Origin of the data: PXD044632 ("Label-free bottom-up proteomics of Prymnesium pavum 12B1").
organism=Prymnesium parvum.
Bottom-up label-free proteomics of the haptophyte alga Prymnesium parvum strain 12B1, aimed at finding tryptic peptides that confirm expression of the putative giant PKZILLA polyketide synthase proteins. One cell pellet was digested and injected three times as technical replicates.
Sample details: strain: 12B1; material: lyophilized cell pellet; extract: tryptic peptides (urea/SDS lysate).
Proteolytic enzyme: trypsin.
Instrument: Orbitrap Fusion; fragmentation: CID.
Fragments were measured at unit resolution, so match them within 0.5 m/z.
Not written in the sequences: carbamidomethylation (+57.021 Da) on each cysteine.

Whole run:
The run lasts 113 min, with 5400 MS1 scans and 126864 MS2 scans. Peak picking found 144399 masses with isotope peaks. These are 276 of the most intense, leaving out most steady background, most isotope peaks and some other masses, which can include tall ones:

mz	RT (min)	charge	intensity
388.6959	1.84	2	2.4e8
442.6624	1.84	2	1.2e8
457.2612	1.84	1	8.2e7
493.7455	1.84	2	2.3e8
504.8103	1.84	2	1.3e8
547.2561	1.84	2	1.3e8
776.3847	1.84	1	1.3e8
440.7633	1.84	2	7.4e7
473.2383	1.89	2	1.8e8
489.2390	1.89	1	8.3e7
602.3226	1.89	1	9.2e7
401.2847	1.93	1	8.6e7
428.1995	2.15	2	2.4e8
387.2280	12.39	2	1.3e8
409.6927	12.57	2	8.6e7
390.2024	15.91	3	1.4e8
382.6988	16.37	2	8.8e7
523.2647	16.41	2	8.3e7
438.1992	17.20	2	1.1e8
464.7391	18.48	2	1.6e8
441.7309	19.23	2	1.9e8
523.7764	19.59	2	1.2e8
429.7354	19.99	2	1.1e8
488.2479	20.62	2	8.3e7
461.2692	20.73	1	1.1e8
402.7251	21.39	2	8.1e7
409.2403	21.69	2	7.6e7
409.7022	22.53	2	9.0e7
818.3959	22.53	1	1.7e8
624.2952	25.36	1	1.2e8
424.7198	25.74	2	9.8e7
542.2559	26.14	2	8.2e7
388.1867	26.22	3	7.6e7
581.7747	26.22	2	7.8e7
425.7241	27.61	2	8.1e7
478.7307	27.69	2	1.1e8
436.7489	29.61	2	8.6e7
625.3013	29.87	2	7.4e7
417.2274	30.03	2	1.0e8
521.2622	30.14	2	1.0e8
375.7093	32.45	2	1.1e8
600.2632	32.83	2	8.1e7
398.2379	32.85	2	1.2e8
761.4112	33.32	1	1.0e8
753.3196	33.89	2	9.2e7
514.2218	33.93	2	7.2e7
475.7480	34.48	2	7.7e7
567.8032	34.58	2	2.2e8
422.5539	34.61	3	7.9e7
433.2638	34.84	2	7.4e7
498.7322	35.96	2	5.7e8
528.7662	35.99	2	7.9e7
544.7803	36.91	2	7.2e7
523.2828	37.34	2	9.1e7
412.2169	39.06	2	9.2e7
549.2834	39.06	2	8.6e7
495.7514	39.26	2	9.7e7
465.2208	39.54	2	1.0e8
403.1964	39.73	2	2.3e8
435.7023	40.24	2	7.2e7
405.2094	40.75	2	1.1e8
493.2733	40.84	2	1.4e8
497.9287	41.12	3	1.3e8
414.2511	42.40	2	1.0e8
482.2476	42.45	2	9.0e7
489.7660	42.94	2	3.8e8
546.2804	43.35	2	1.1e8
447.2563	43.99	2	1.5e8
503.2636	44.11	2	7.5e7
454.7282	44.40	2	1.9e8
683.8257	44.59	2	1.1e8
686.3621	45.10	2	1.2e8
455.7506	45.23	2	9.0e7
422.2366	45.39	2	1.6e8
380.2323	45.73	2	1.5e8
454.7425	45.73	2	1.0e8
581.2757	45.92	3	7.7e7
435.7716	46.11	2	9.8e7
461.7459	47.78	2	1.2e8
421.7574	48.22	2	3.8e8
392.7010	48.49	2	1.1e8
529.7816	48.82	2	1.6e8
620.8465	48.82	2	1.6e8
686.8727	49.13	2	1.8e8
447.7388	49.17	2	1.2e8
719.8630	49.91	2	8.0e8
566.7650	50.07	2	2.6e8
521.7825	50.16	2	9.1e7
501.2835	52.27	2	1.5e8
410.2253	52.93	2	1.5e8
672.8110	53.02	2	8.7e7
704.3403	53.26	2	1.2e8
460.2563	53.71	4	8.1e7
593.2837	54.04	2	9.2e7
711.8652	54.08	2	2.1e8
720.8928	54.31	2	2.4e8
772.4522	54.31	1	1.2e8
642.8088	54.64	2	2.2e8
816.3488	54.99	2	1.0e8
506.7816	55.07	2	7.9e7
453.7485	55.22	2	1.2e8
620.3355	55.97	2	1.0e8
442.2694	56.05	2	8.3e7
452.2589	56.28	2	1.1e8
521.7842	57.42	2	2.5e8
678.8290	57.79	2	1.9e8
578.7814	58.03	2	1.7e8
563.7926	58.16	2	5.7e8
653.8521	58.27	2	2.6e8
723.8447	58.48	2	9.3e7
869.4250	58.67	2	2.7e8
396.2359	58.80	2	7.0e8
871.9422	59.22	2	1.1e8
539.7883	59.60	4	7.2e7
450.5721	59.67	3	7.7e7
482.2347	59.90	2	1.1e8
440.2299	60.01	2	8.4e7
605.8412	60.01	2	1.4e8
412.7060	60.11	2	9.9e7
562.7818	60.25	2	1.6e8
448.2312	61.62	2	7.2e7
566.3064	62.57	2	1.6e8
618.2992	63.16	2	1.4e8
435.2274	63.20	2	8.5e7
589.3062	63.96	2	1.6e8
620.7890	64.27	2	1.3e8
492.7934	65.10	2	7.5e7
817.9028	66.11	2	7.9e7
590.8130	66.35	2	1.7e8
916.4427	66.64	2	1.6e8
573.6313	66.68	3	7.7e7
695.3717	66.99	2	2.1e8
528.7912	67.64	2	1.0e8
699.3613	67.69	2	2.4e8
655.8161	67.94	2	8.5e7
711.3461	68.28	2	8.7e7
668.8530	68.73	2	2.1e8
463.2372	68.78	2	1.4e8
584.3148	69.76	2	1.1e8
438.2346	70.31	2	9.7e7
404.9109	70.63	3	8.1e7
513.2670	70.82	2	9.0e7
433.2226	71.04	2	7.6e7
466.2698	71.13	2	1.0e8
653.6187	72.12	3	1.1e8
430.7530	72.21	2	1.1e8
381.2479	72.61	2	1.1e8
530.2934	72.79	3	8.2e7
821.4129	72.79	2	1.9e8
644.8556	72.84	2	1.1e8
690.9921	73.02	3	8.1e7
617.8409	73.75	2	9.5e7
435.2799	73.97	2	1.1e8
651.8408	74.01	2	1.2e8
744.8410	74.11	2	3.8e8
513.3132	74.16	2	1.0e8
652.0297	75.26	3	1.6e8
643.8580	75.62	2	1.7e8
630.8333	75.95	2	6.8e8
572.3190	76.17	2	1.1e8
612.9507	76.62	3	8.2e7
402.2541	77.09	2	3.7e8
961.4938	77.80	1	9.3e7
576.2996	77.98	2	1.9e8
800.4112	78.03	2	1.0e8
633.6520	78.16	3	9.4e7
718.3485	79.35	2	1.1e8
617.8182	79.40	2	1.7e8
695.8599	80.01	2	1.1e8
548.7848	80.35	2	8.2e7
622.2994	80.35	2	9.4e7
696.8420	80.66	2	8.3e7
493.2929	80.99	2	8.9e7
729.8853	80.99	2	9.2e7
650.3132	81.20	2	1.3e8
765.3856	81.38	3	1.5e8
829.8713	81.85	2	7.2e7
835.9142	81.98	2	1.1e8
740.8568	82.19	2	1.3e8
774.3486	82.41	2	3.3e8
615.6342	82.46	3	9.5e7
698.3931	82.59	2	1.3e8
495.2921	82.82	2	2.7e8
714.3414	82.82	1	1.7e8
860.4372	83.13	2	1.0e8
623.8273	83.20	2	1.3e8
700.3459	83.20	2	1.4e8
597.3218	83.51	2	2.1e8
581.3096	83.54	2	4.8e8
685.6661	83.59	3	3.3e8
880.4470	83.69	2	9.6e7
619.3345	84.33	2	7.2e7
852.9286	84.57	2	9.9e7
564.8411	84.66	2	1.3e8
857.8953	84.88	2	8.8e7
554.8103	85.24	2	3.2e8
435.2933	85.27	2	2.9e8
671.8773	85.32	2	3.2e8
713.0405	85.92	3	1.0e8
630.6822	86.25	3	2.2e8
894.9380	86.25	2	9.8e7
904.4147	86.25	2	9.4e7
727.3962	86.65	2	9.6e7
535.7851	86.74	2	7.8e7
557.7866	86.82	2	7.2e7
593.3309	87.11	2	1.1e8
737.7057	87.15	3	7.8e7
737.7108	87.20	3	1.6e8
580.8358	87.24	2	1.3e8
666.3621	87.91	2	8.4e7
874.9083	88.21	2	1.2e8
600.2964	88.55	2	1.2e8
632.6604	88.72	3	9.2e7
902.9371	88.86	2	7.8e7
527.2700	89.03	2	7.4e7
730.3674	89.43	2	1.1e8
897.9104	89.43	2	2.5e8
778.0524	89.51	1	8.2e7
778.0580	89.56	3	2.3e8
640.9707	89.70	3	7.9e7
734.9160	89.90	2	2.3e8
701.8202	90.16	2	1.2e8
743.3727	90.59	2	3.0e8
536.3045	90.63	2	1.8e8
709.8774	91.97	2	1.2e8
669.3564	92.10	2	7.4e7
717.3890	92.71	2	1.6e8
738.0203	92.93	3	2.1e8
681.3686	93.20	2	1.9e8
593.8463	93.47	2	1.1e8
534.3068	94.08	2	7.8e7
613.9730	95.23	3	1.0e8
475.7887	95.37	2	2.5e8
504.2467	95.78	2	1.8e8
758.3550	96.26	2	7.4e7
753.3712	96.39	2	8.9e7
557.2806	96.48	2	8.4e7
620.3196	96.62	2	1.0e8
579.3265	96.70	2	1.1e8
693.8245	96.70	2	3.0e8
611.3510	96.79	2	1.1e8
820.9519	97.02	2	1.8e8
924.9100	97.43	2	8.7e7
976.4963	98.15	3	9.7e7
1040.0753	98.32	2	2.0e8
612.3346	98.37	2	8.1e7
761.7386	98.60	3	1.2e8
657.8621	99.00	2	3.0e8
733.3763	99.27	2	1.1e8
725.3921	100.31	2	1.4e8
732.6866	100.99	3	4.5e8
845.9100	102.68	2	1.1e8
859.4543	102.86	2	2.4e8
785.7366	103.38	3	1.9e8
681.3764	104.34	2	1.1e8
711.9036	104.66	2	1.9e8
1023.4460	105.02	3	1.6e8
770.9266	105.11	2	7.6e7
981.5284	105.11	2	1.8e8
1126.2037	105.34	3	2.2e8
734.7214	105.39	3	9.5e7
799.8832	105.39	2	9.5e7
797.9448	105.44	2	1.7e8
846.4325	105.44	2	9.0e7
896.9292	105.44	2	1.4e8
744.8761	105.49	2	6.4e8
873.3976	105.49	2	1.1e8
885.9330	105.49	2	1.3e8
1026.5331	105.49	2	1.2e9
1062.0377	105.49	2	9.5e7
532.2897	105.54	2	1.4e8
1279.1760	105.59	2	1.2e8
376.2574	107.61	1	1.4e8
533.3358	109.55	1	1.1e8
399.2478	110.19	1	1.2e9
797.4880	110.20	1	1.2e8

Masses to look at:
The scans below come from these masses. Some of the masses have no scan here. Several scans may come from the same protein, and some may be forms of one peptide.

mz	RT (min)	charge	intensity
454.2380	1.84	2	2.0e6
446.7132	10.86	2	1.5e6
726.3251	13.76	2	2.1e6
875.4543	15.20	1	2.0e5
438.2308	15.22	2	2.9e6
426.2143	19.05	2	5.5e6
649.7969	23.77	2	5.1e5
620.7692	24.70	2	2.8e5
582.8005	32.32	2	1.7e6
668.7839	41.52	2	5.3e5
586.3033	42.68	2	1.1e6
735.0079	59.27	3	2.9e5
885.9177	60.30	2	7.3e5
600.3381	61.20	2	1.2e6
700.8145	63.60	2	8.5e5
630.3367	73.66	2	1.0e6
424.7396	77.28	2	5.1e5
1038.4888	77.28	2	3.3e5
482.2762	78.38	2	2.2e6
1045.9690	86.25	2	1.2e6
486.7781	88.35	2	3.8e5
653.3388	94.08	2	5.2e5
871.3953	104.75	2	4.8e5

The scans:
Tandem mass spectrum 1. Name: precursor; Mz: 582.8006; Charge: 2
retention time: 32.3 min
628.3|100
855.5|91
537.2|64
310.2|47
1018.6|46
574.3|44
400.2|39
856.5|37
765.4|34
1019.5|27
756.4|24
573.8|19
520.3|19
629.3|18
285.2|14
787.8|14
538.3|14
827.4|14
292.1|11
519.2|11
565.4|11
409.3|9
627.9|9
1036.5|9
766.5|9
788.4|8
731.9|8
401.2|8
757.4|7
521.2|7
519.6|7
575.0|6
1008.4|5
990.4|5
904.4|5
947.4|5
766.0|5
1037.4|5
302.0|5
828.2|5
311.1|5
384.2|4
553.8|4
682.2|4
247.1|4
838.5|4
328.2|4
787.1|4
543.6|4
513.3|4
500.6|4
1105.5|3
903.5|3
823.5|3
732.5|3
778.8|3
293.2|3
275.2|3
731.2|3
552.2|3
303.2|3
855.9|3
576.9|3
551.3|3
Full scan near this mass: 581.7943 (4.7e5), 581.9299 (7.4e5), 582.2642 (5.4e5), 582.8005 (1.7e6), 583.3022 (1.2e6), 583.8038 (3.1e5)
Annotation: [(310.2, "y2 +YK"), (409.3, "y3 +V"), (537.2, "y4 +Q"), (765.4, "y6 +LD"), (1008.4, "y8 +QD"), (285.2, "b2 +RQ"), (400.2, "b3 +D"), (513.3, "b4 +L"), (628.3, "b5 +D"), (756.4, "b6 +Q"), (855.5, "b7 +V"), (1018.6, "b8 +Y"), (520.3, "y4-NH3"), (838.5, "b7-NH3"), (827.4, "a7"), (573.8, "precursor-H2O++"), (401.2, "b3 isotope"), (521.2, "y4-NH3 isotope"), (538.3, "y4 isotope"), (629.3, "b5 isotope"), (757.4, "b6 isotope"), (1019.5, "b8 isotope")]
Top hit: RQDLDQVYK [0.99]

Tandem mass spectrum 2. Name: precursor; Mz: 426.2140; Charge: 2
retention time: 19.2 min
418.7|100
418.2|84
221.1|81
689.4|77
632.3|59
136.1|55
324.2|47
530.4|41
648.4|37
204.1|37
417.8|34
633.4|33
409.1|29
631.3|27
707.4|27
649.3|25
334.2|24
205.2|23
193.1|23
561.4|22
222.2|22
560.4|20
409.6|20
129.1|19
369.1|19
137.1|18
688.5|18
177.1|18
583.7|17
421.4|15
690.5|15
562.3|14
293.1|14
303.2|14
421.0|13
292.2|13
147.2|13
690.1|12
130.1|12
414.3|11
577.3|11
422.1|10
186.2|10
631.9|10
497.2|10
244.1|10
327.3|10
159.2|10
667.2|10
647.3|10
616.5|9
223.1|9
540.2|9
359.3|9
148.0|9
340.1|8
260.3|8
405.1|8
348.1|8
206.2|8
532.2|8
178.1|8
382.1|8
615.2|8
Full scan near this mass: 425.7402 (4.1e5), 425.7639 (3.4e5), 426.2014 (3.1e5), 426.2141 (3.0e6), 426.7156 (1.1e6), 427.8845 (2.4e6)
Annotation: [(147.2, "y1 +K"), (204.1, "y2 +G"), (303.2, "y3 +V"), (560.4, "y5 +EQ"), (688.5, "y7 +GA"), (221.1, "b2 +YG"), (292.2, "b3 +A"), (648.4, "b6 +EQV"), (129.1, "y1-H2O"), (193.1, "a2"), (631.3, "y6 or b6-NH3")]
Top hit: YGAEQVGK [0.99]

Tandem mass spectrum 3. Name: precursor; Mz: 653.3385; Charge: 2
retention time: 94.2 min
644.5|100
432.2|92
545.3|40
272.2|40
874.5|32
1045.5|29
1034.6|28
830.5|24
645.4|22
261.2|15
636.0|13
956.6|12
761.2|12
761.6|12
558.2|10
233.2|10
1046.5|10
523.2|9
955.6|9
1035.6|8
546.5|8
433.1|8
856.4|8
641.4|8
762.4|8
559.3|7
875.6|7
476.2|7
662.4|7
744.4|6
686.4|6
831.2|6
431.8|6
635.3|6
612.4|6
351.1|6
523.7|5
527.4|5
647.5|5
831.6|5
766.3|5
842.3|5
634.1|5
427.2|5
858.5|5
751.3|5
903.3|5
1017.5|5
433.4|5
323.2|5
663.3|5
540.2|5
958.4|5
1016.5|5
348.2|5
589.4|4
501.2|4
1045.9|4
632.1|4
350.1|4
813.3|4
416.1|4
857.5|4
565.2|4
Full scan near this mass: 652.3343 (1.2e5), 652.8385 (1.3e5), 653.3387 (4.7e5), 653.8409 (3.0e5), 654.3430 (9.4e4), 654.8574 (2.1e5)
Annotation: [(272.2, "y2 +PR"), (432.2, "y3 +C"), (545.3, "y4 +L"), (830.5, "y6 +WV"), (958.4, "y7 +Q"), (1045.5, "y8 +S"), (523.2, "y8++"), (261.2, "b2 +FI"), (348.2, "b3 +S"), (476.2, "b4 +Q"), (662.4, "b5 +W"), (874.5, "b7 +VL"), (1034.6, "b8 +C"), (527.4, "y4-H2O"), (744.4, "b6-NH3"), (1016.5, "b8-H2O"), (1017.5, "b8-NH3"), (233.2, "a2"), (433.1, "y3 isotope"), (875.6, "b7 isotope"), (1035.6, "b8 isotope")]
Top hit: FISQWVLCPR [0.99]

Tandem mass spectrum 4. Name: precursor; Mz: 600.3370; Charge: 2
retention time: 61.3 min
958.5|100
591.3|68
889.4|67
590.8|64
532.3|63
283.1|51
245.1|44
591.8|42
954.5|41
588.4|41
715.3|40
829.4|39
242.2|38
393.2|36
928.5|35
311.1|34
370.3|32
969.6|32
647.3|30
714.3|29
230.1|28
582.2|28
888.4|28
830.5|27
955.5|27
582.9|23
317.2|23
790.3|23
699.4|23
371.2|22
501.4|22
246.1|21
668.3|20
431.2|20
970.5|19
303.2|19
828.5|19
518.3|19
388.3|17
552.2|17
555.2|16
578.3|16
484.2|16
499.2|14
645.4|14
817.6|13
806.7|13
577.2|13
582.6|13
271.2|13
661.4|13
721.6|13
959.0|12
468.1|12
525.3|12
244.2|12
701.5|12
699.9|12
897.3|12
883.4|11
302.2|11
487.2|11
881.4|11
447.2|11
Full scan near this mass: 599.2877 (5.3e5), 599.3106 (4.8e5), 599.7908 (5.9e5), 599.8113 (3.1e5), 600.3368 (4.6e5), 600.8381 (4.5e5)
Annotation: [(317.2, "y3 +AAR"), (388.3, "y4 +A"), (501.4, "y5 +L"), (588.4, "y6 +S"), (701.5, "y7 +L"), (830.5, "y8 +E"), (958.5, "y9 +Q"), (242.2, "b2 +LQ"), (370.3, "b3 +Q"), (499.2, "b4 +E"), (699.4, "b6 +LS"), (883.4, "b8 +LA"), (954.5, "b9 +A"), (591.3, "precursor-H2O++"), (955.5, "b9 isotope")]
Top hit: LQQELSLAAAR [0.99]

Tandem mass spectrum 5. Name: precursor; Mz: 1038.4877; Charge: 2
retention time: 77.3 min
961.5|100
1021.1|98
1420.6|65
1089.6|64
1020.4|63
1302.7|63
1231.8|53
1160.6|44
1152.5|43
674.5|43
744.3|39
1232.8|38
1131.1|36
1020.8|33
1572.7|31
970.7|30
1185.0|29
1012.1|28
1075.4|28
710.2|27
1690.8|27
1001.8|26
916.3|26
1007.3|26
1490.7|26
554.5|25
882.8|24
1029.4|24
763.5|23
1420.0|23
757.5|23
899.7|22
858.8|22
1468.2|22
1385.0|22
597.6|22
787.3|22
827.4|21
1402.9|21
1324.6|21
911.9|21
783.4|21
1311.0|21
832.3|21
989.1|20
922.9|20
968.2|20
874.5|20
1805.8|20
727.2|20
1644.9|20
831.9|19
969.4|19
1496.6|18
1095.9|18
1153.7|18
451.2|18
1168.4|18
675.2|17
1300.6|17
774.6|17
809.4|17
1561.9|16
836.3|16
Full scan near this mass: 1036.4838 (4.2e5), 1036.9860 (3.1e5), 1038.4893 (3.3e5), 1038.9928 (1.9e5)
Annotation: [(674.5, "y6"), (874.5, "y8 +EA"), (961.5, "y9 +S"), (1089.6, "y10 +Q"), (1160.6, "y11 +A"), (1231.8, "y12 +A"), (1302.7, "y13 +A"), (1490.7, "y15 +ST"), (1561.9, "y16 +A"), (1690.8, "y17 +E"), (774.6, "b8"), (916.3, "b10 +AA"), (1572.7, "b17"), (757.5, "b8-NH3"), (827.4, "b9-H2O"), (1029.4, "precursor-H2O++"), (1232.8, "y12 isotope")]
Top hit: ANSLEASTAAAQSEAGLAEER [0.99]

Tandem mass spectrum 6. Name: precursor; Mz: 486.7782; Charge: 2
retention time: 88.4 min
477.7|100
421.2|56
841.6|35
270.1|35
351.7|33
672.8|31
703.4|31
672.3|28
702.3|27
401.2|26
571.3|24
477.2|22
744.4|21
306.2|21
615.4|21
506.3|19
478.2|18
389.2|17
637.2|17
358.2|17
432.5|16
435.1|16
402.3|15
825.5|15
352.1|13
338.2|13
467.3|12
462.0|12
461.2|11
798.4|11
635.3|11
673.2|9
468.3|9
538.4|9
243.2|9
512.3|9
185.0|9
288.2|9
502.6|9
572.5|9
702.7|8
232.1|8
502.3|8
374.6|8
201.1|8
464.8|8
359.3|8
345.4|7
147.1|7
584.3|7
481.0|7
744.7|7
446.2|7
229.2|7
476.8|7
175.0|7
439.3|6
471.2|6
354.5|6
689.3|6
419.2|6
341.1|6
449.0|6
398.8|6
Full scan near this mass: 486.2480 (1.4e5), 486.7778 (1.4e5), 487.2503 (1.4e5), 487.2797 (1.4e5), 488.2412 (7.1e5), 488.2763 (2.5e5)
Annotation: [(175.0, "y1 +R"), (288.2, "y2 +L"), (389.2, "y3 +T"), (502.3, "y4 +L"), (615.4, "y5 +L"), (744.4, "y6 +E"), (841.6, "y7 +P"), (421.2, "y7++"), (229.2, "b2 +MP"), (358.2, "b3 +E"), (471.2, "b4 +L"), (584.3, "b5 +L"), (798.4, "b7 +TL"), (270.1, "y2-H2O"), (341.1, "b3-NH3"), (201.1, "a2"), (477.7, "precursor-H2O++")]
Top hit: MPELLTLR [0.99]

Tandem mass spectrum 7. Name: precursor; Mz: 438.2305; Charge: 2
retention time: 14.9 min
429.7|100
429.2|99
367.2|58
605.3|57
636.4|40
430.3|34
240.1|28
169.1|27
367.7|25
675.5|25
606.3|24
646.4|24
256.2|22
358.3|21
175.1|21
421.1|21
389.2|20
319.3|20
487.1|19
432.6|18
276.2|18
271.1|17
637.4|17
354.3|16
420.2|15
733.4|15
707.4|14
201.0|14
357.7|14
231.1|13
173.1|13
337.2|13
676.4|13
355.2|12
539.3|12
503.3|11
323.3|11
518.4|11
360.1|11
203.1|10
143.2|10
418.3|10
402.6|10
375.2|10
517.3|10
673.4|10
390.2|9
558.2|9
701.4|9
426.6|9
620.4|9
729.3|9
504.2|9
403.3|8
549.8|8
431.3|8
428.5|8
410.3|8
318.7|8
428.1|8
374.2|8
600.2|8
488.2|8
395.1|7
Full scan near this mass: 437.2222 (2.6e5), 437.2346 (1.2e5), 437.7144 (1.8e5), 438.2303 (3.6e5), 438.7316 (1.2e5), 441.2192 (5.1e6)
Annotation: [(175.1, "y1 +R"), (276.2, "y2 +T"), (389.2, "y3 +L"), (518.4, "y4 +E"), (605.3, "y5 +S"), (733.4, "y6 +Q"), (367.2, "y6++"), (143.2, "b2 +AA"), (271.1, "b3 +Q"), (358.3, "b4 +S"), (487.1, "b5 +E"), (600.2, "b6 +L"), (701.4, "b7 +T"), (429.2, "precursor-H2O++"), (488.2, "b5 isotope"), (606.3, "y5 isotope")]
Top hit: AAQSELTR [0.99]

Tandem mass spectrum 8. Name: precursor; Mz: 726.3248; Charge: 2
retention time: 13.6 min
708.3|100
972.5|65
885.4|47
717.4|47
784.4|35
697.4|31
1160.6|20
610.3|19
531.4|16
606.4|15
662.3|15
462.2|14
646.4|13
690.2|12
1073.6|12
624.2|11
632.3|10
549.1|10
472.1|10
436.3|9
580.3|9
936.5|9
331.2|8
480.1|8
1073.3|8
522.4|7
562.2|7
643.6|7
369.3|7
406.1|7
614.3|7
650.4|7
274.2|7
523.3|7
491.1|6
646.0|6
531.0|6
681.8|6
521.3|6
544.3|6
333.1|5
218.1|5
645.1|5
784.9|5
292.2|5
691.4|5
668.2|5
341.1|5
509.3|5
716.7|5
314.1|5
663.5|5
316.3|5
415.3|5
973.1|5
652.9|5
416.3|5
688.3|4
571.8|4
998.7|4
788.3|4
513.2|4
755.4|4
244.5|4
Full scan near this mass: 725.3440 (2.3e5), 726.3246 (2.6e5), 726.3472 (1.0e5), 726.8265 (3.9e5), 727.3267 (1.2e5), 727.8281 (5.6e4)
Annotation: [(436.3, "y4"), (523.3, "y5 +S"), (610.3, "y6 +S"), (697.4, "y7 +S"), (784.4, "y8 +S"), (885.4, "y9 +T"), (972.5, "y10 +S"), (1073.6, "y11 +T"), (1160.6, "y12 +S"), (624.2, "y13++ +S"), (652.9, "y14++ +G"), (292.2, "b3 +FGS"), (480.1, "b5 +ST"), (668.2, "b7 +ST"), (755.4, "b8 +S"), (331.2, "y3-H2O"), (274.2, "b3-H2O"), (462.2, "b5-H2O"), (650.4, "b7-H2O"), (717.4, "precursor-H2O++")]
Top hit: FGSSTSTSSSSSTTK [0.99]

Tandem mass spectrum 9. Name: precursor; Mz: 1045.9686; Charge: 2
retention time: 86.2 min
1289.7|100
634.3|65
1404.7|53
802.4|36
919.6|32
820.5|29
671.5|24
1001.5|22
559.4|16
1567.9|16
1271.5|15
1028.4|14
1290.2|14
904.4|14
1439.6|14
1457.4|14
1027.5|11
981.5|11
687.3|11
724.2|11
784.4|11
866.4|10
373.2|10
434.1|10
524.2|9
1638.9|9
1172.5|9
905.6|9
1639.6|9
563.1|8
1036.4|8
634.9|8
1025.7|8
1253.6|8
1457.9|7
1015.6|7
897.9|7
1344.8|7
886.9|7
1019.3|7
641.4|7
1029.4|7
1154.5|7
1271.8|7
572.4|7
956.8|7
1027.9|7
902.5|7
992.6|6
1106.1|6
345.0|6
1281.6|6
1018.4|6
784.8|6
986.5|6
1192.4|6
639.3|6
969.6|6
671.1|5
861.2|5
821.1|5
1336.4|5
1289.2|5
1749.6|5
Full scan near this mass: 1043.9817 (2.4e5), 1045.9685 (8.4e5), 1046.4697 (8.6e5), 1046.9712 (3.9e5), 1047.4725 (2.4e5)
Annotation: [(434.1, "y4"), (634.3, "y6 +TV"), (820.5, "y8 +SV"), (919.6, "y9 +V"), (1018.4, "y10 +V"), (1289.7, "y13 +PSS"), (1404.7, "y14 +D"), (1567.9, "y15 +Y"), (1638.9, "y16 +A"), (524.2, "b5"), (687.3, "b6 +Y"), (802.4, "b7 +D"), (986.5, "b9 +PS"), (1172.5, "b11 +SV"), (1271.5, "b12 +V"), (1457.4, "b14 +SV"), (902.5, "y9-NH3"), (1001.5, "y10-NH3"), (897.9, "y18-H2O++"), (1154.5, "b11-H2O"), (1253.6, "b12-H2O"), (1439.6, "b14-H2O"), (1639.6, "b16-H2O"), (784.4, "b7-H2O or y15++")]
Top hit: YDSSAYDPSSVVSVTVDDGK [0.99]

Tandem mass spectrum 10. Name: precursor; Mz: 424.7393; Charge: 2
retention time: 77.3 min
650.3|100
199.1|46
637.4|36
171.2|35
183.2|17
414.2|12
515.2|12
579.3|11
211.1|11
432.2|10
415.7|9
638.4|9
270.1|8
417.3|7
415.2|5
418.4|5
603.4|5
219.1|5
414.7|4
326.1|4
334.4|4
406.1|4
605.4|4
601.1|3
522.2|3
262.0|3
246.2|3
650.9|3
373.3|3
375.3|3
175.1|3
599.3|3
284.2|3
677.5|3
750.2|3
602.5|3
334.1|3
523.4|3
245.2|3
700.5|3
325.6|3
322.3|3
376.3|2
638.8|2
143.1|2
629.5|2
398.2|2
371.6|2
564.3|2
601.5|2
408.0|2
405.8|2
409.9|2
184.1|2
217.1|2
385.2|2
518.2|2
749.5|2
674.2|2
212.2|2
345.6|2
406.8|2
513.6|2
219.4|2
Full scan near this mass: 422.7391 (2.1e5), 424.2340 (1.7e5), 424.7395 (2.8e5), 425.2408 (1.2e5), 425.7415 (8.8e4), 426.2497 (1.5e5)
Annotation: [(175.1, "y1 +R"), (246.2, "y2 +A"), (432.2, "y3 +W"), (579.3, "y4 +F"), (650.3, "y5 +A"), (199.1, "b2 +VV"), (270.1, "b3 +A"), (417.3, "b4 +F"), (603.4, "b5 +W"), (414.2, "y3-H2O"), (171.2, "a2"), (415.7, "precursor-H2O++")]
Top hit: VVAFWAR [0.99]

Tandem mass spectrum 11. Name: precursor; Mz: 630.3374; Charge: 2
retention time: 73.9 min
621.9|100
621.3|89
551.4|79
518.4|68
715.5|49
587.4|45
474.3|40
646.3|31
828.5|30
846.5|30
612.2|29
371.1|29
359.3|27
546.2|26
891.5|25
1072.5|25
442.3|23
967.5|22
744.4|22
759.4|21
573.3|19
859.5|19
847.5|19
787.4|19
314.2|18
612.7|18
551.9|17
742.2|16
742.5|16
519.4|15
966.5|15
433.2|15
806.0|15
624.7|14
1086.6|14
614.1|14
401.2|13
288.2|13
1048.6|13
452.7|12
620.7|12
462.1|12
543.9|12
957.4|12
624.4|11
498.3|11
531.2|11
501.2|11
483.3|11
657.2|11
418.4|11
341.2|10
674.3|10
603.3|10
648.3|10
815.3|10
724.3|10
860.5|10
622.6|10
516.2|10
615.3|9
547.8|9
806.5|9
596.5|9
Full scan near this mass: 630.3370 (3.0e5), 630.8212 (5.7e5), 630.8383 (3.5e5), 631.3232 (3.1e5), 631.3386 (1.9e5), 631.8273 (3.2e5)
Annotation: [(518.4, "y4"), (646.3, "y5 +Q"), (759.4, "y6 +L"), (846.5, "y7 +S"), (501.2, "b6"), (483.3, "b6-H2O"), (724.3, "b8-H2O"), (742.5, "b8 or y6-NH3"), (621.3, "precursor-H2O++"), (519.4, "y4 isotope"), (847.5, "y7 isotope")]
Top hit: VGEGASLQPFVR [0.90]

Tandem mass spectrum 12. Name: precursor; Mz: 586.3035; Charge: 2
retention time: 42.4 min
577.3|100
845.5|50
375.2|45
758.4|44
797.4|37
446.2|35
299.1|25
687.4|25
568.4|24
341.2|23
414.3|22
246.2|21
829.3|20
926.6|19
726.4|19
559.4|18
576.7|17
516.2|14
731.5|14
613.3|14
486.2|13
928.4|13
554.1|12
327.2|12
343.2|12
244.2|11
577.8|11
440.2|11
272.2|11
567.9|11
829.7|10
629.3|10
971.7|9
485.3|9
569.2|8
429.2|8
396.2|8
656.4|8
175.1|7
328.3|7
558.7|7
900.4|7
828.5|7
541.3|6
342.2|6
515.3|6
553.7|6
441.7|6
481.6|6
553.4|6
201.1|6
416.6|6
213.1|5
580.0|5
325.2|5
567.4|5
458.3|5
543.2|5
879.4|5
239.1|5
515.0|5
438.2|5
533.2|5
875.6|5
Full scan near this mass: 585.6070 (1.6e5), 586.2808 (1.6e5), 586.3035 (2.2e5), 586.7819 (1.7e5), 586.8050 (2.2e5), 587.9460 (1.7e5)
Annotation: [(175.1, "y1 +R"), (246.2, "y2 +A"), (375.2, "y3 +E"), (446.2, "y4 +A"), (559.4, "y5 +L"), (687.4, "y6 +Q"), (758.4, "y7 +A"), (900.4, "y9 +AA"), (971.7, "y10 +A"), (486.2, "y10++"), (201.1, "b2 +AE"), (272.2, "b3 +A"), (343.2, "b4 +A"), (414.3, "b5 +A"), (485.3, "b6 +A"), (613.3, "b7 +Q"), (726.4, "b8 +L"), (797.4, "b9 +A"), (926.6, "b10 +E"), (429.2, "y4-NH3"), (541.3, "y5-H2O"), (325.2, "b4-H2O"), (396.2, "b5-H2O"), (244.2, "a3"), (577.3, "precursor-H2O++")]
Top hit: AEAAAAQLAEAR [0.99]

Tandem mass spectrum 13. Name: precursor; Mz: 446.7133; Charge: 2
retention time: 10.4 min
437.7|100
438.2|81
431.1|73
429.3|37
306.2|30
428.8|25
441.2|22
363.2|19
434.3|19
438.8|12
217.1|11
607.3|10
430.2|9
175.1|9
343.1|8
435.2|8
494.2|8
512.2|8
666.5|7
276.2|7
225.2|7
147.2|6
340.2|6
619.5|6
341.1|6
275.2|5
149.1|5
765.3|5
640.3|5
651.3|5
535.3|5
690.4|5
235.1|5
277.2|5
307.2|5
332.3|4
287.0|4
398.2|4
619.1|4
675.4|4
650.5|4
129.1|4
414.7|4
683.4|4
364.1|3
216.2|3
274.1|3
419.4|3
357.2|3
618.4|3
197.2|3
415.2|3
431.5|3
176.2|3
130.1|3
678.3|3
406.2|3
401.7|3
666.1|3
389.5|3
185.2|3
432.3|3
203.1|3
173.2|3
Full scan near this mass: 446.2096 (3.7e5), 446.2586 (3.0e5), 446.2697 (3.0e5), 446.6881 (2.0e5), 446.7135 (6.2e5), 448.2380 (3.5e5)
Annotation: no ion series assigned
Top hit: unassigned

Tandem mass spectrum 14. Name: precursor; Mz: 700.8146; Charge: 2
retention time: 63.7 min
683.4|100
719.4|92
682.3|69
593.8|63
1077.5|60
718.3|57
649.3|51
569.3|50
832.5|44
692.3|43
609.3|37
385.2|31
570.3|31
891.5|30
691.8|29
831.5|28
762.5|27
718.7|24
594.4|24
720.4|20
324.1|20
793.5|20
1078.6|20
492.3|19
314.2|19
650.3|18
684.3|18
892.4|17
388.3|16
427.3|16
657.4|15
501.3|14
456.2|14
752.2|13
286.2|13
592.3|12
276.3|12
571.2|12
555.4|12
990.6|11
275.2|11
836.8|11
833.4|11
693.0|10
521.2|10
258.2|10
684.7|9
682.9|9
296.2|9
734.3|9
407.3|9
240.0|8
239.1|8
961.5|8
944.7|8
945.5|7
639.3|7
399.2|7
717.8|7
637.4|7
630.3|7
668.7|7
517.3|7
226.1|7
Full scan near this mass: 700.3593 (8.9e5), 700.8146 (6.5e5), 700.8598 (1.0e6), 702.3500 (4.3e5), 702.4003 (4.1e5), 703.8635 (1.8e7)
Annotation: [(276.3, "y2 +TR"), (407.3, "y3 +M"), (521.2, "y4 +N"), (592.3, "y5 +A"), (649.3, "y6 +G"), (762.5, "y7 +L"), (891.5, "y8 +E"), (990.6, "y9 +V"), (1077.5, "y10 +S"), (324.1, "b2 +YC"), (639.3, "b5 +SVE"), (752.2, "b6 +L"), (258.2, "y2-H2O"), (492.3, "b4-H2O"), (734.3, "b6-H2O"), (296.2, "a2"), (692.3, "precursor-H2O++"), (650.3, "y6 isotope"), (892.4, "y8 isotope"), (1078.6, "y10 isotope")]
Top hit: YCSVELGANMTR [0.99]

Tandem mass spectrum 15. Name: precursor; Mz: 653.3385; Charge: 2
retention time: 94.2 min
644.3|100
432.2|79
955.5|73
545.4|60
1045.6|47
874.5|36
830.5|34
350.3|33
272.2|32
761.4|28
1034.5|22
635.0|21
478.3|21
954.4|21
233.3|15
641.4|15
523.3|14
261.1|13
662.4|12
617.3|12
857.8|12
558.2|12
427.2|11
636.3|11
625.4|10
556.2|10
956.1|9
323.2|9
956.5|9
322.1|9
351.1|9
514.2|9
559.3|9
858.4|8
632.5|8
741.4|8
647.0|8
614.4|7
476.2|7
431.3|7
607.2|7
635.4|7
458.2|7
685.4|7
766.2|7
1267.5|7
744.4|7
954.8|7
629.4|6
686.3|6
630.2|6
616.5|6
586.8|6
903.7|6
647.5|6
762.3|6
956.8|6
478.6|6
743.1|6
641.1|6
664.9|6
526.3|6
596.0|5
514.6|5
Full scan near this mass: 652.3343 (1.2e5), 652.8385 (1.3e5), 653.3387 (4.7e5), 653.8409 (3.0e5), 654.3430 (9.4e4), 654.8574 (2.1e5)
The same precursor as scan 3 and at about the same time. Shared peaks include scan 3's b7, b8, y2, y3, y4, y6, y8 and y8++.
Annotation: [(272.2, "y2 +PR"), (432.2, "y3 +C"), (545.4, "y4 +L"), (830.5, "y6 +WV"), (1045.6, "y8 +SQ"), (523.3, "y8++"), (261.1, "b2 +FI"), (476.2, "b4 +SQ"), (662.4, "b5 +W"), (761.4, "b6 +V"), (874.5, "b7 +L"), (1034.5, "b8 +C"), (458.2, "b4-H2O"), (744.4, "b6-NH3"), (233.3, "a2"), (762.3, "b6 isotope")]
Top hit: FISQWVLCPR [0.99]

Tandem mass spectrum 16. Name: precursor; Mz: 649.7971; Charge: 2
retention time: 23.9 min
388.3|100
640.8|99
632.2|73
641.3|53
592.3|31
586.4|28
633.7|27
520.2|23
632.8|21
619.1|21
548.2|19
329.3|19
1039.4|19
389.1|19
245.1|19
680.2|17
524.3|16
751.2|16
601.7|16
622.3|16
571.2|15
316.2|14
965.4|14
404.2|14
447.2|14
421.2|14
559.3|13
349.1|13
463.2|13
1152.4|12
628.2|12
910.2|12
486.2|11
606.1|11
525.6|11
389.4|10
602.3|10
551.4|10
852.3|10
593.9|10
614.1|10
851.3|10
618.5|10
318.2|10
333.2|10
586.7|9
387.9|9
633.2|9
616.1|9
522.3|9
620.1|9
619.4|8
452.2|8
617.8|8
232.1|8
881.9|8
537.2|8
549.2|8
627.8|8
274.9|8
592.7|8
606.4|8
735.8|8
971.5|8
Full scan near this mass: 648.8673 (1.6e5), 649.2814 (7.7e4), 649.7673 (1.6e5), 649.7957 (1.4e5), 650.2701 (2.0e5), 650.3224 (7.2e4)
Annotation: no ion series assigned
Top hit: unassigned

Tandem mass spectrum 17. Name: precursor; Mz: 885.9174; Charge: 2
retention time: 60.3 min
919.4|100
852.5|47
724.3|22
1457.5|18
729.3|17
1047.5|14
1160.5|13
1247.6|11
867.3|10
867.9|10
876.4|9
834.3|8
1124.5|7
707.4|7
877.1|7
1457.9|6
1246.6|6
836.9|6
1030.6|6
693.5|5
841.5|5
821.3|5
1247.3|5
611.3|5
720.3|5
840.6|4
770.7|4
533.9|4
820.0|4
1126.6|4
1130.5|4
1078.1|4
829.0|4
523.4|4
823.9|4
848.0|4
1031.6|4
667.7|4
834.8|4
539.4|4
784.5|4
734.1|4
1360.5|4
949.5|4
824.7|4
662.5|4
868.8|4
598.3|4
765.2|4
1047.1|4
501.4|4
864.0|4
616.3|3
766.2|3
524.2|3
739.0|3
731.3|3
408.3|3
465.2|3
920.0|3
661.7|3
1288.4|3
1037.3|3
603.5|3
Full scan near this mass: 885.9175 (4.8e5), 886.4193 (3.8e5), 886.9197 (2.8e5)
Annotation: [(662.5, "y7"), (919.4, "y9 +PC"), (1047.5, "y10 +Q"), (1160.5, "y11 +L"), (1247.6, "y12 +S"), (1360.5, "y13 +L"), (1457.5, "y14 +P"), (729.3, "y14++"), (611.3, "b7"), (724.3, "b8 +L"), (852.5, "b9 +Q"), (949.5, "b10 +P"), (707.4, "b8-NH3"), (834.3, "b9-H2O")]
Top hit: GGAQPLSLQPCGACGAAR [0.99]

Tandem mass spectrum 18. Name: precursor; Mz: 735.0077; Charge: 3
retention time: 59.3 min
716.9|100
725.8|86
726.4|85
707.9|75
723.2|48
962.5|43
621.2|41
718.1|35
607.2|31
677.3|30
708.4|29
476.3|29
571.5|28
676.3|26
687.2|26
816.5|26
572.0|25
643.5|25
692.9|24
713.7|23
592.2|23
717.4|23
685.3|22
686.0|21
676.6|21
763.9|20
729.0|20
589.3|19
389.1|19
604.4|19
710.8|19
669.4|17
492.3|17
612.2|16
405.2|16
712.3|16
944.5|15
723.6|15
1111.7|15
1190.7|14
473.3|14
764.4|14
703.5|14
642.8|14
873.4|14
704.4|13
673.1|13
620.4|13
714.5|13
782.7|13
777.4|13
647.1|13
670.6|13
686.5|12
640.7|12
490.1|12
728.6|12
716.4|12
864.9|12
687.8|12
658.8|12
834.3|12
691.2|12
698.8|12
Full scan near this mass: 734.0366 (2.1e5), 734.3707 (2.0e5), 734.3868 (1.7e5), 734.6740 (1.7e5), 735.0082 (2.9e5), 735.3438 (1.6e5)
Annotation: [(476.3, "y5"), (589.3, "y6 +I"), (676.3, "y7 +S"), (777.4, "y8 +T"), (834.3, "y9 +G"), (962.5, "y11 +GA"), (490.1, "b4"), (621.2, "b10++"), (685.3, "b12++ +GA"), (764.4, "b14++ +GT"), (572.0, "b9++ or y17+++")]
Top hit: SCELQHNCIVGAGTSIGNASK [0.90]

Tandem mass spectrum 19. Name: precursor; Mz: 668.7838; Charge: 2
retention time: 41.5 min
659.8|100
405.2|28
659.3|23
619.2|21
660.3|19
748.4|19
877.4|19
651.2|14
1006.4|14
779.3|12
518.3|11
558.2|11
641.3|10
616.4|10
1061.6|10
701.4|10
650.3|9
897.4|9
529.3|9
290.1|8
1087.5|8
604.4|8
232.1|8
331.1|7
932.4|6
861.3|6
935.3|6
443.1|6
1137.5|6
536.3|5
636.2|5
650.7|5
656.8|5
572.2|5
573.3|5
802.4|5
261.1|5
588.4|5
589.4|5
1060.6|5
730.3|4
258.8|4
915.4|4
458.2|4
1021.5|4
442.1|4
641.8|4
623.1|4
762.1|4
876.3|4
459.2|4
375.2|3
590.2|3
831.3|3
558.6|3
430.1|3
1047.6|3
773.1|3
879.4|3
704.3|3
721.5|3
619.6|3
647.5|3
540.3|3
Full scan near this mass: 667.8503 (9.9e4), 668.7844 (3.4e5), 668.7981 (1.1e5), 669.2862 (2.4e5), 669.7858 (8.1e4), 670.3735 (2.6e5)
Annotation: [(290.1, "y2 +DR"), (405.2, "y3 +D"), (518.3, "y4 +I"), (619.2, "y5 +T"), (748.4, "y6 +E"), (877.4, "y7 +E"), (1006.4, "y8 +E"), (1137.5, "y9 +M"), (331.1, "b3 +QAM"), (932.4, "b8"), (1047.6, "b9 +D"), (730.3, "y6-H2O"), (443.1, "b4-NH3"), (572.2, "b5-NH3"), (915.4, "b8-NH3"), (659.8, "precursor-H2O++")]
Top hit: QAMEEETIDDR [0.99]

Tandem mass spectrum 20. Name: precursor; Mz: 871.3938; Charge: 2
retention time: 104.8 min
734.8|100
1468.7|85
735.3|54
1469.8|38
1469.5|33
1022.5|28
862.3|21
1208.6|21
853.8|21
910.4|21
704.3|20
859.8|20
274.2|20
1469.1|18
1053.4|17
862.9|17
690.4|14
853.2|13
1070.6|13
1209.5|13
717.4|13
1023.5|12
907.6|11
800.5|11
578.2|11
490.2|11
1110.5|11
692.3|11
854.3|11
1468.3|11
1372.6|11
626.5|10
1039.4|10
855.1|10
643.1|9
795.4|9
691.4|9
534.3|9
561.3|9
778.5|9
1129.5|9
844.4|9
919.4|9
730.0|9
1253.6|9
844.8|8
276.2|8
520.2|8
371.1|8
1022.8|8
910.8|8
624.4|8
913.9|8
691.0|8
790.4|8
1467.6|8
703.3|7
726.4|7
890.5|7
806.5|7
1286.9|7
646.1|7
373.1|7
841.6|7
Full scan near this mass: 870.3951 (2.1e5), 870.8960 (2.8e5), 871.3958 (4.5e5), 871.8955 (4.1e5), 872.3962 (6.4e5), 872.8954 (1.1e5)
Annotation: [(578.2, "y5"), (778.5, "y7 +SI"), (907.6, "y8 +E"), (1022.5, "y9 +D"), (1208.6, "y10 +W"), (1468.7, "y12 +PY"), (734.8, "y12++"), (274.2, "b2 +CL"), (371.1, "b3 +P"), (534.3, "b4 +Y"), (561.3, "y5-NH3"), (890.5, "y8-NH3"), (703.3, "b5-NH3"), (692.3, "a5"), (862.3, "precursor-H2O++"), (1209.5, "y10 isotope")]
Top hit: CLPYWDESICSALK [0.99]

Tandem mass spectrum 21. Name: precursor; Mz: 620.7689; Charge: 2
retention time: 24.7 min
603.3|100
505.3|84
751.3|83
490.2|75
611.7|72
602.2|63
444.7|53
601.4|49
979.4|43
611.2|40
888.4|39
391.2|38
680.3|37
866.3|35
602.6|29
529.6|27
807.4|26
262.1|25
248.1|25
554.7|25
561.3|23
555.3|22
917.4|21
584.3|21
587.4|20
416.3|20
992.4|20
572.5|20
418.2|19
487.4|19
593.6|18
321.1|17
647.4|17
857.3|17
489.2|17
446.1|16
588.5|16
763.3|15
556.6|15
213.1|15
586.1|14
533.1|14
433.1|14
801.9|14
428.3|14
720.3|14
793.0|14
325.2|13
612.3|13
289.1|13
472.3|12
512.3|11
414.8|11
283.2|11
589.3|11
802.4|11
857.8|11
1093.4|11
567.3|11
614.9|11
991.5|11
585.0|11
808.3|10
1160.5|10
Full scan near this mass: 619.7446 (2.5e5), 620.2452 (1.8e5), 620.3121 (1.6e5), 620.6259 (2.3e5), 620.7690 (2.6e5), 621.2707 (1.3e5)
Annotation: [(262.1, "y2 +SR"), (391.2, "y3 +E"), (680.3, "y5 +CE"), (751.3, "y6 +A"), (888.4, "y7 +H"), (444.7, "y7++"), (490.2, "b5"), (561.3, "b6 +A"), (979.4, "b9 +CEE"), (325.2, "a4"), (611.7, "precursor-H2O++")]
Top hit: [-17.0265]-QAAVHACEESR [0.99]

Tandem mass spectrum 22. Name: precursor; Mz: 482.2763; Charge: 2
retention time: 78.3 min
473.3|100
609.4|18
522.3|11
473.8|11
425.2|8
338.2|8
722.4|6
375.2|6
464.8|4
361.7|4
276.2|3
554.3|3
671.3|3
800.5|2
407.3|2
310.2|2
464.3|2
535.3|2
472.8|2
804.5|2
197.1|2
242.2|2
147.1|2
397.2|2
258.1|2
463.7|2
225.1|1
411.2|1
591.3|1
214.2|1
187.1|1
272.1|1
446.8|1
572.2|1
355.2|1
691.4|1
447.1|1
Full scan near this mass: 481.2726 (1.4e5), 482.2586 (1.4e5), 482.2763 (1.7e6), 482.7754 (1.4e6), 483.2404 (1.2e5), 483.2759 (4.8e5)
Annotation: [(276.2, "y2 +EK"), (375.2, "y3 +V"), (522.3, "y4 +F"), (609.4, "y5 +S"), (722.4, "y6 +L"), (361.7, "y6++"), (338.2, "b3-NH3"), (425.2, "b4-NH3"), (671.3, "b6-NH3"), (800.5, "b7-NH3"), (473.3, "precursor-H2O++")]
Top hit: QLLSFVEK [0.99]

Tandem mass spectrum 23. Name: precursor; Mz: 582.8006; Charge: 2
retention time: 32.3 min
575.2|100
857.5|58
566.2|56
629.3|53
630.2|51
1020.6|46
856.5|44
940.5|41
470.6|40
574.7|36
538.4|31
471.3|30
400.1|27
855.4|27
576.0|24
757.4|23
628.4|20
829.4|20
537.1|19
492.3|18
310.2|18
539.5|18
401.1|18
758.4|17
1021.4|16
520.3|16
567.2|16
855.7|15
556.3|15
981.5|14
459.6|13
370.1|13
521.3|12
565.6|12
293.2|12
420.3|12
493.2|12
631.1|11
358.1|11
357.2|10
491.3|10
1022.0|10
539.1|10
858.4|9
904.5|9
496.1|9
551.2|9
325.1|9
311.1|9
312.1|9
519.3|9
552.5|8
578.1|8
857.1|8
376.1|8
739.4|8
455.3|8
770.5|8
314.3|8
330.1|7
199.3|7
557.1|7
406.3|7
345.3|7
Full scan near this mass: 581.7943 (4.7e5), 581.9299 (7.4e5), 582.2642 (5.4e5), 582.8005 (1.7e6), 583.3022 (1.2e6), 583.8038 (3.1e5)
Same precursor as scan 1 and at about the same time. Shared peaks include scan 1's b3, b5, b7, y2 and y4.
Annotation: [(310.2, "y2 +YK"), (537.1, "y4 +QV"), (400.1, "b3 +RQD"), (628.4, "b5 +LD"), (855.4, "b7 +QV"), (293.2, "y2-NH3"), (739.4, "b6-NH3"), (574.7, "precursor-NH3++")]
Top hit: RQDLDQVYK [0.80]

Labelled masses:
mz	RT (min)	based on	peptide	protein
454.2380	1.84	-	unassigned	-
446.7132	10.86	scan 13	unassigned	-
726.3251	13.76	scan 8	FGSSTSTSSSSSTTK	Uncharacterized protein (A0AB34JDT7)
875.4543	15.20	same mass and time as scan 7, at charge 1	AAQSELTR	Uncharacterized protein (A0AB34ICN8)
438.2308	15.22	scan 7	AAQSELTR	Uncharacterized protein (A0AB34ICN8)
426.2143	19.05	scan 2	YGAEQVGK	phosphoglycerate mutase (2,3-diphosphoglycerate-dependent) (A0AB34IMS7)
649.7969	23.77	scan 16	unassigned	-
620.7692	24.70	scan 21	[-17.0265]-QAAVHACEESR	Uncharacterized protein (A0AB34ICN8)
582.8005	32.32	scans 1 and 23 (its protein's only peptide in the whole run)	RQDLDQVYK	Uncharacterized protein (A0AB34K6R1) (rests on one peptide)
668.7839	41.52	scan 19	QAMEEETIDDR	W2 domain-containing protein (A0AB34JYS4)
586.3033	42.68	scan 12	AEAAAAQLAEAR	Uncharacterized protein (A0AB34ICN8)
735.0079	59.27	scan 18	SCELQHNCIVGAGTSIGNASK	Translation initiation factor eIF2B subunit epsilon (A0AB34IPG7)
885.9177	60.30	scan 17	GGAQPLSLQPCGACGAAR	Uncharacterized protein (A0AB34ICN8)
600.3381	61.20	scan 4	LQQELSLAAAR	Uncharacterized protein (A0AB34ICN8)
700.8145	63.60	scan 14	YCSVELGANMTR	W2 domain-containing protein (A0AB34JYS4)
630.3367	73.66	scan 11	VGEGASLQPFVR	Translation initiation factor eIF2B subunit epsilon (A0AB34IPG7)
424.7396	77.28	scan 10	VVAFWAR	Uncharacterized protein (A0AB34ICN8)
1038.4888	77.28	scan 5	ANSLEASTAAAQSEAGLAEER	Uncharacterized protein (A0AB34ICN8)
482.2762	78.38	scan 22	QLLSFVEK	W2 domain-containing protein (A0AB34JYS4)
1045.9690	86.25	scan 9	YDSSAYDPSSVVSVTVDDGK	Uncharacterized protein (A0AB34JDT7)
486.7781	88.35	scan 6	MPELLTLR	DNA topoisomerase (ATP-hydrolyzing) (A0AB34INT5)
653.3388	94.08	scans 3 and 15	FISQWVLCPR	W2 domain-containing protein (A0AB34JYS4)
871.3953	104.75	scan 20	CLPYWDESICSALK	phosphoglycerate mutase (2,3-diphosphoglycerate-dependent) (A0AB34IMS7)

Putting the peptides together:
- Scans 2 and 20: 2 peptides of phosphoglycerate mutase (2,3-diphosphoglycerate-dependent) (AB1Y20_011002, A0AB34IMS7). These scans cover residues 143-150 and 197-210 of its 302 residues.
- Scans 3, 14, 15, 19 and 22: 4 peptides of W2 domain-containing protein (AB1Y20_014881, A0AB34JYS4). These scans cover residues 56-67, 93-102, 255-265 and 323-330 of its 404 residues.
- Scans 4, 5, 7, 10, 12, 17 and 21: 7 peptides of Uncharacterized protein (AB1Y20_016215, A0AB34ICN8). These scans cover residues 239-256, 361-371, 600-607, 609-629, 634-644, 707-713 and 793-804 of its 843 residues.
- Scans 8 and 9: 2 peptides of Uncharacterized protein (AB1Y20_023395, A0AB34JDT7). These scans cover residues 134-168 of its 305 residues.
- Scans 11 and 18: 2 peptides of Translation initiation factor eIF2B subunit epsilon (AB1Y20_011217, A0AB34IPG7). These scans cover residues 329-349 and 413-424 of its 687 residues.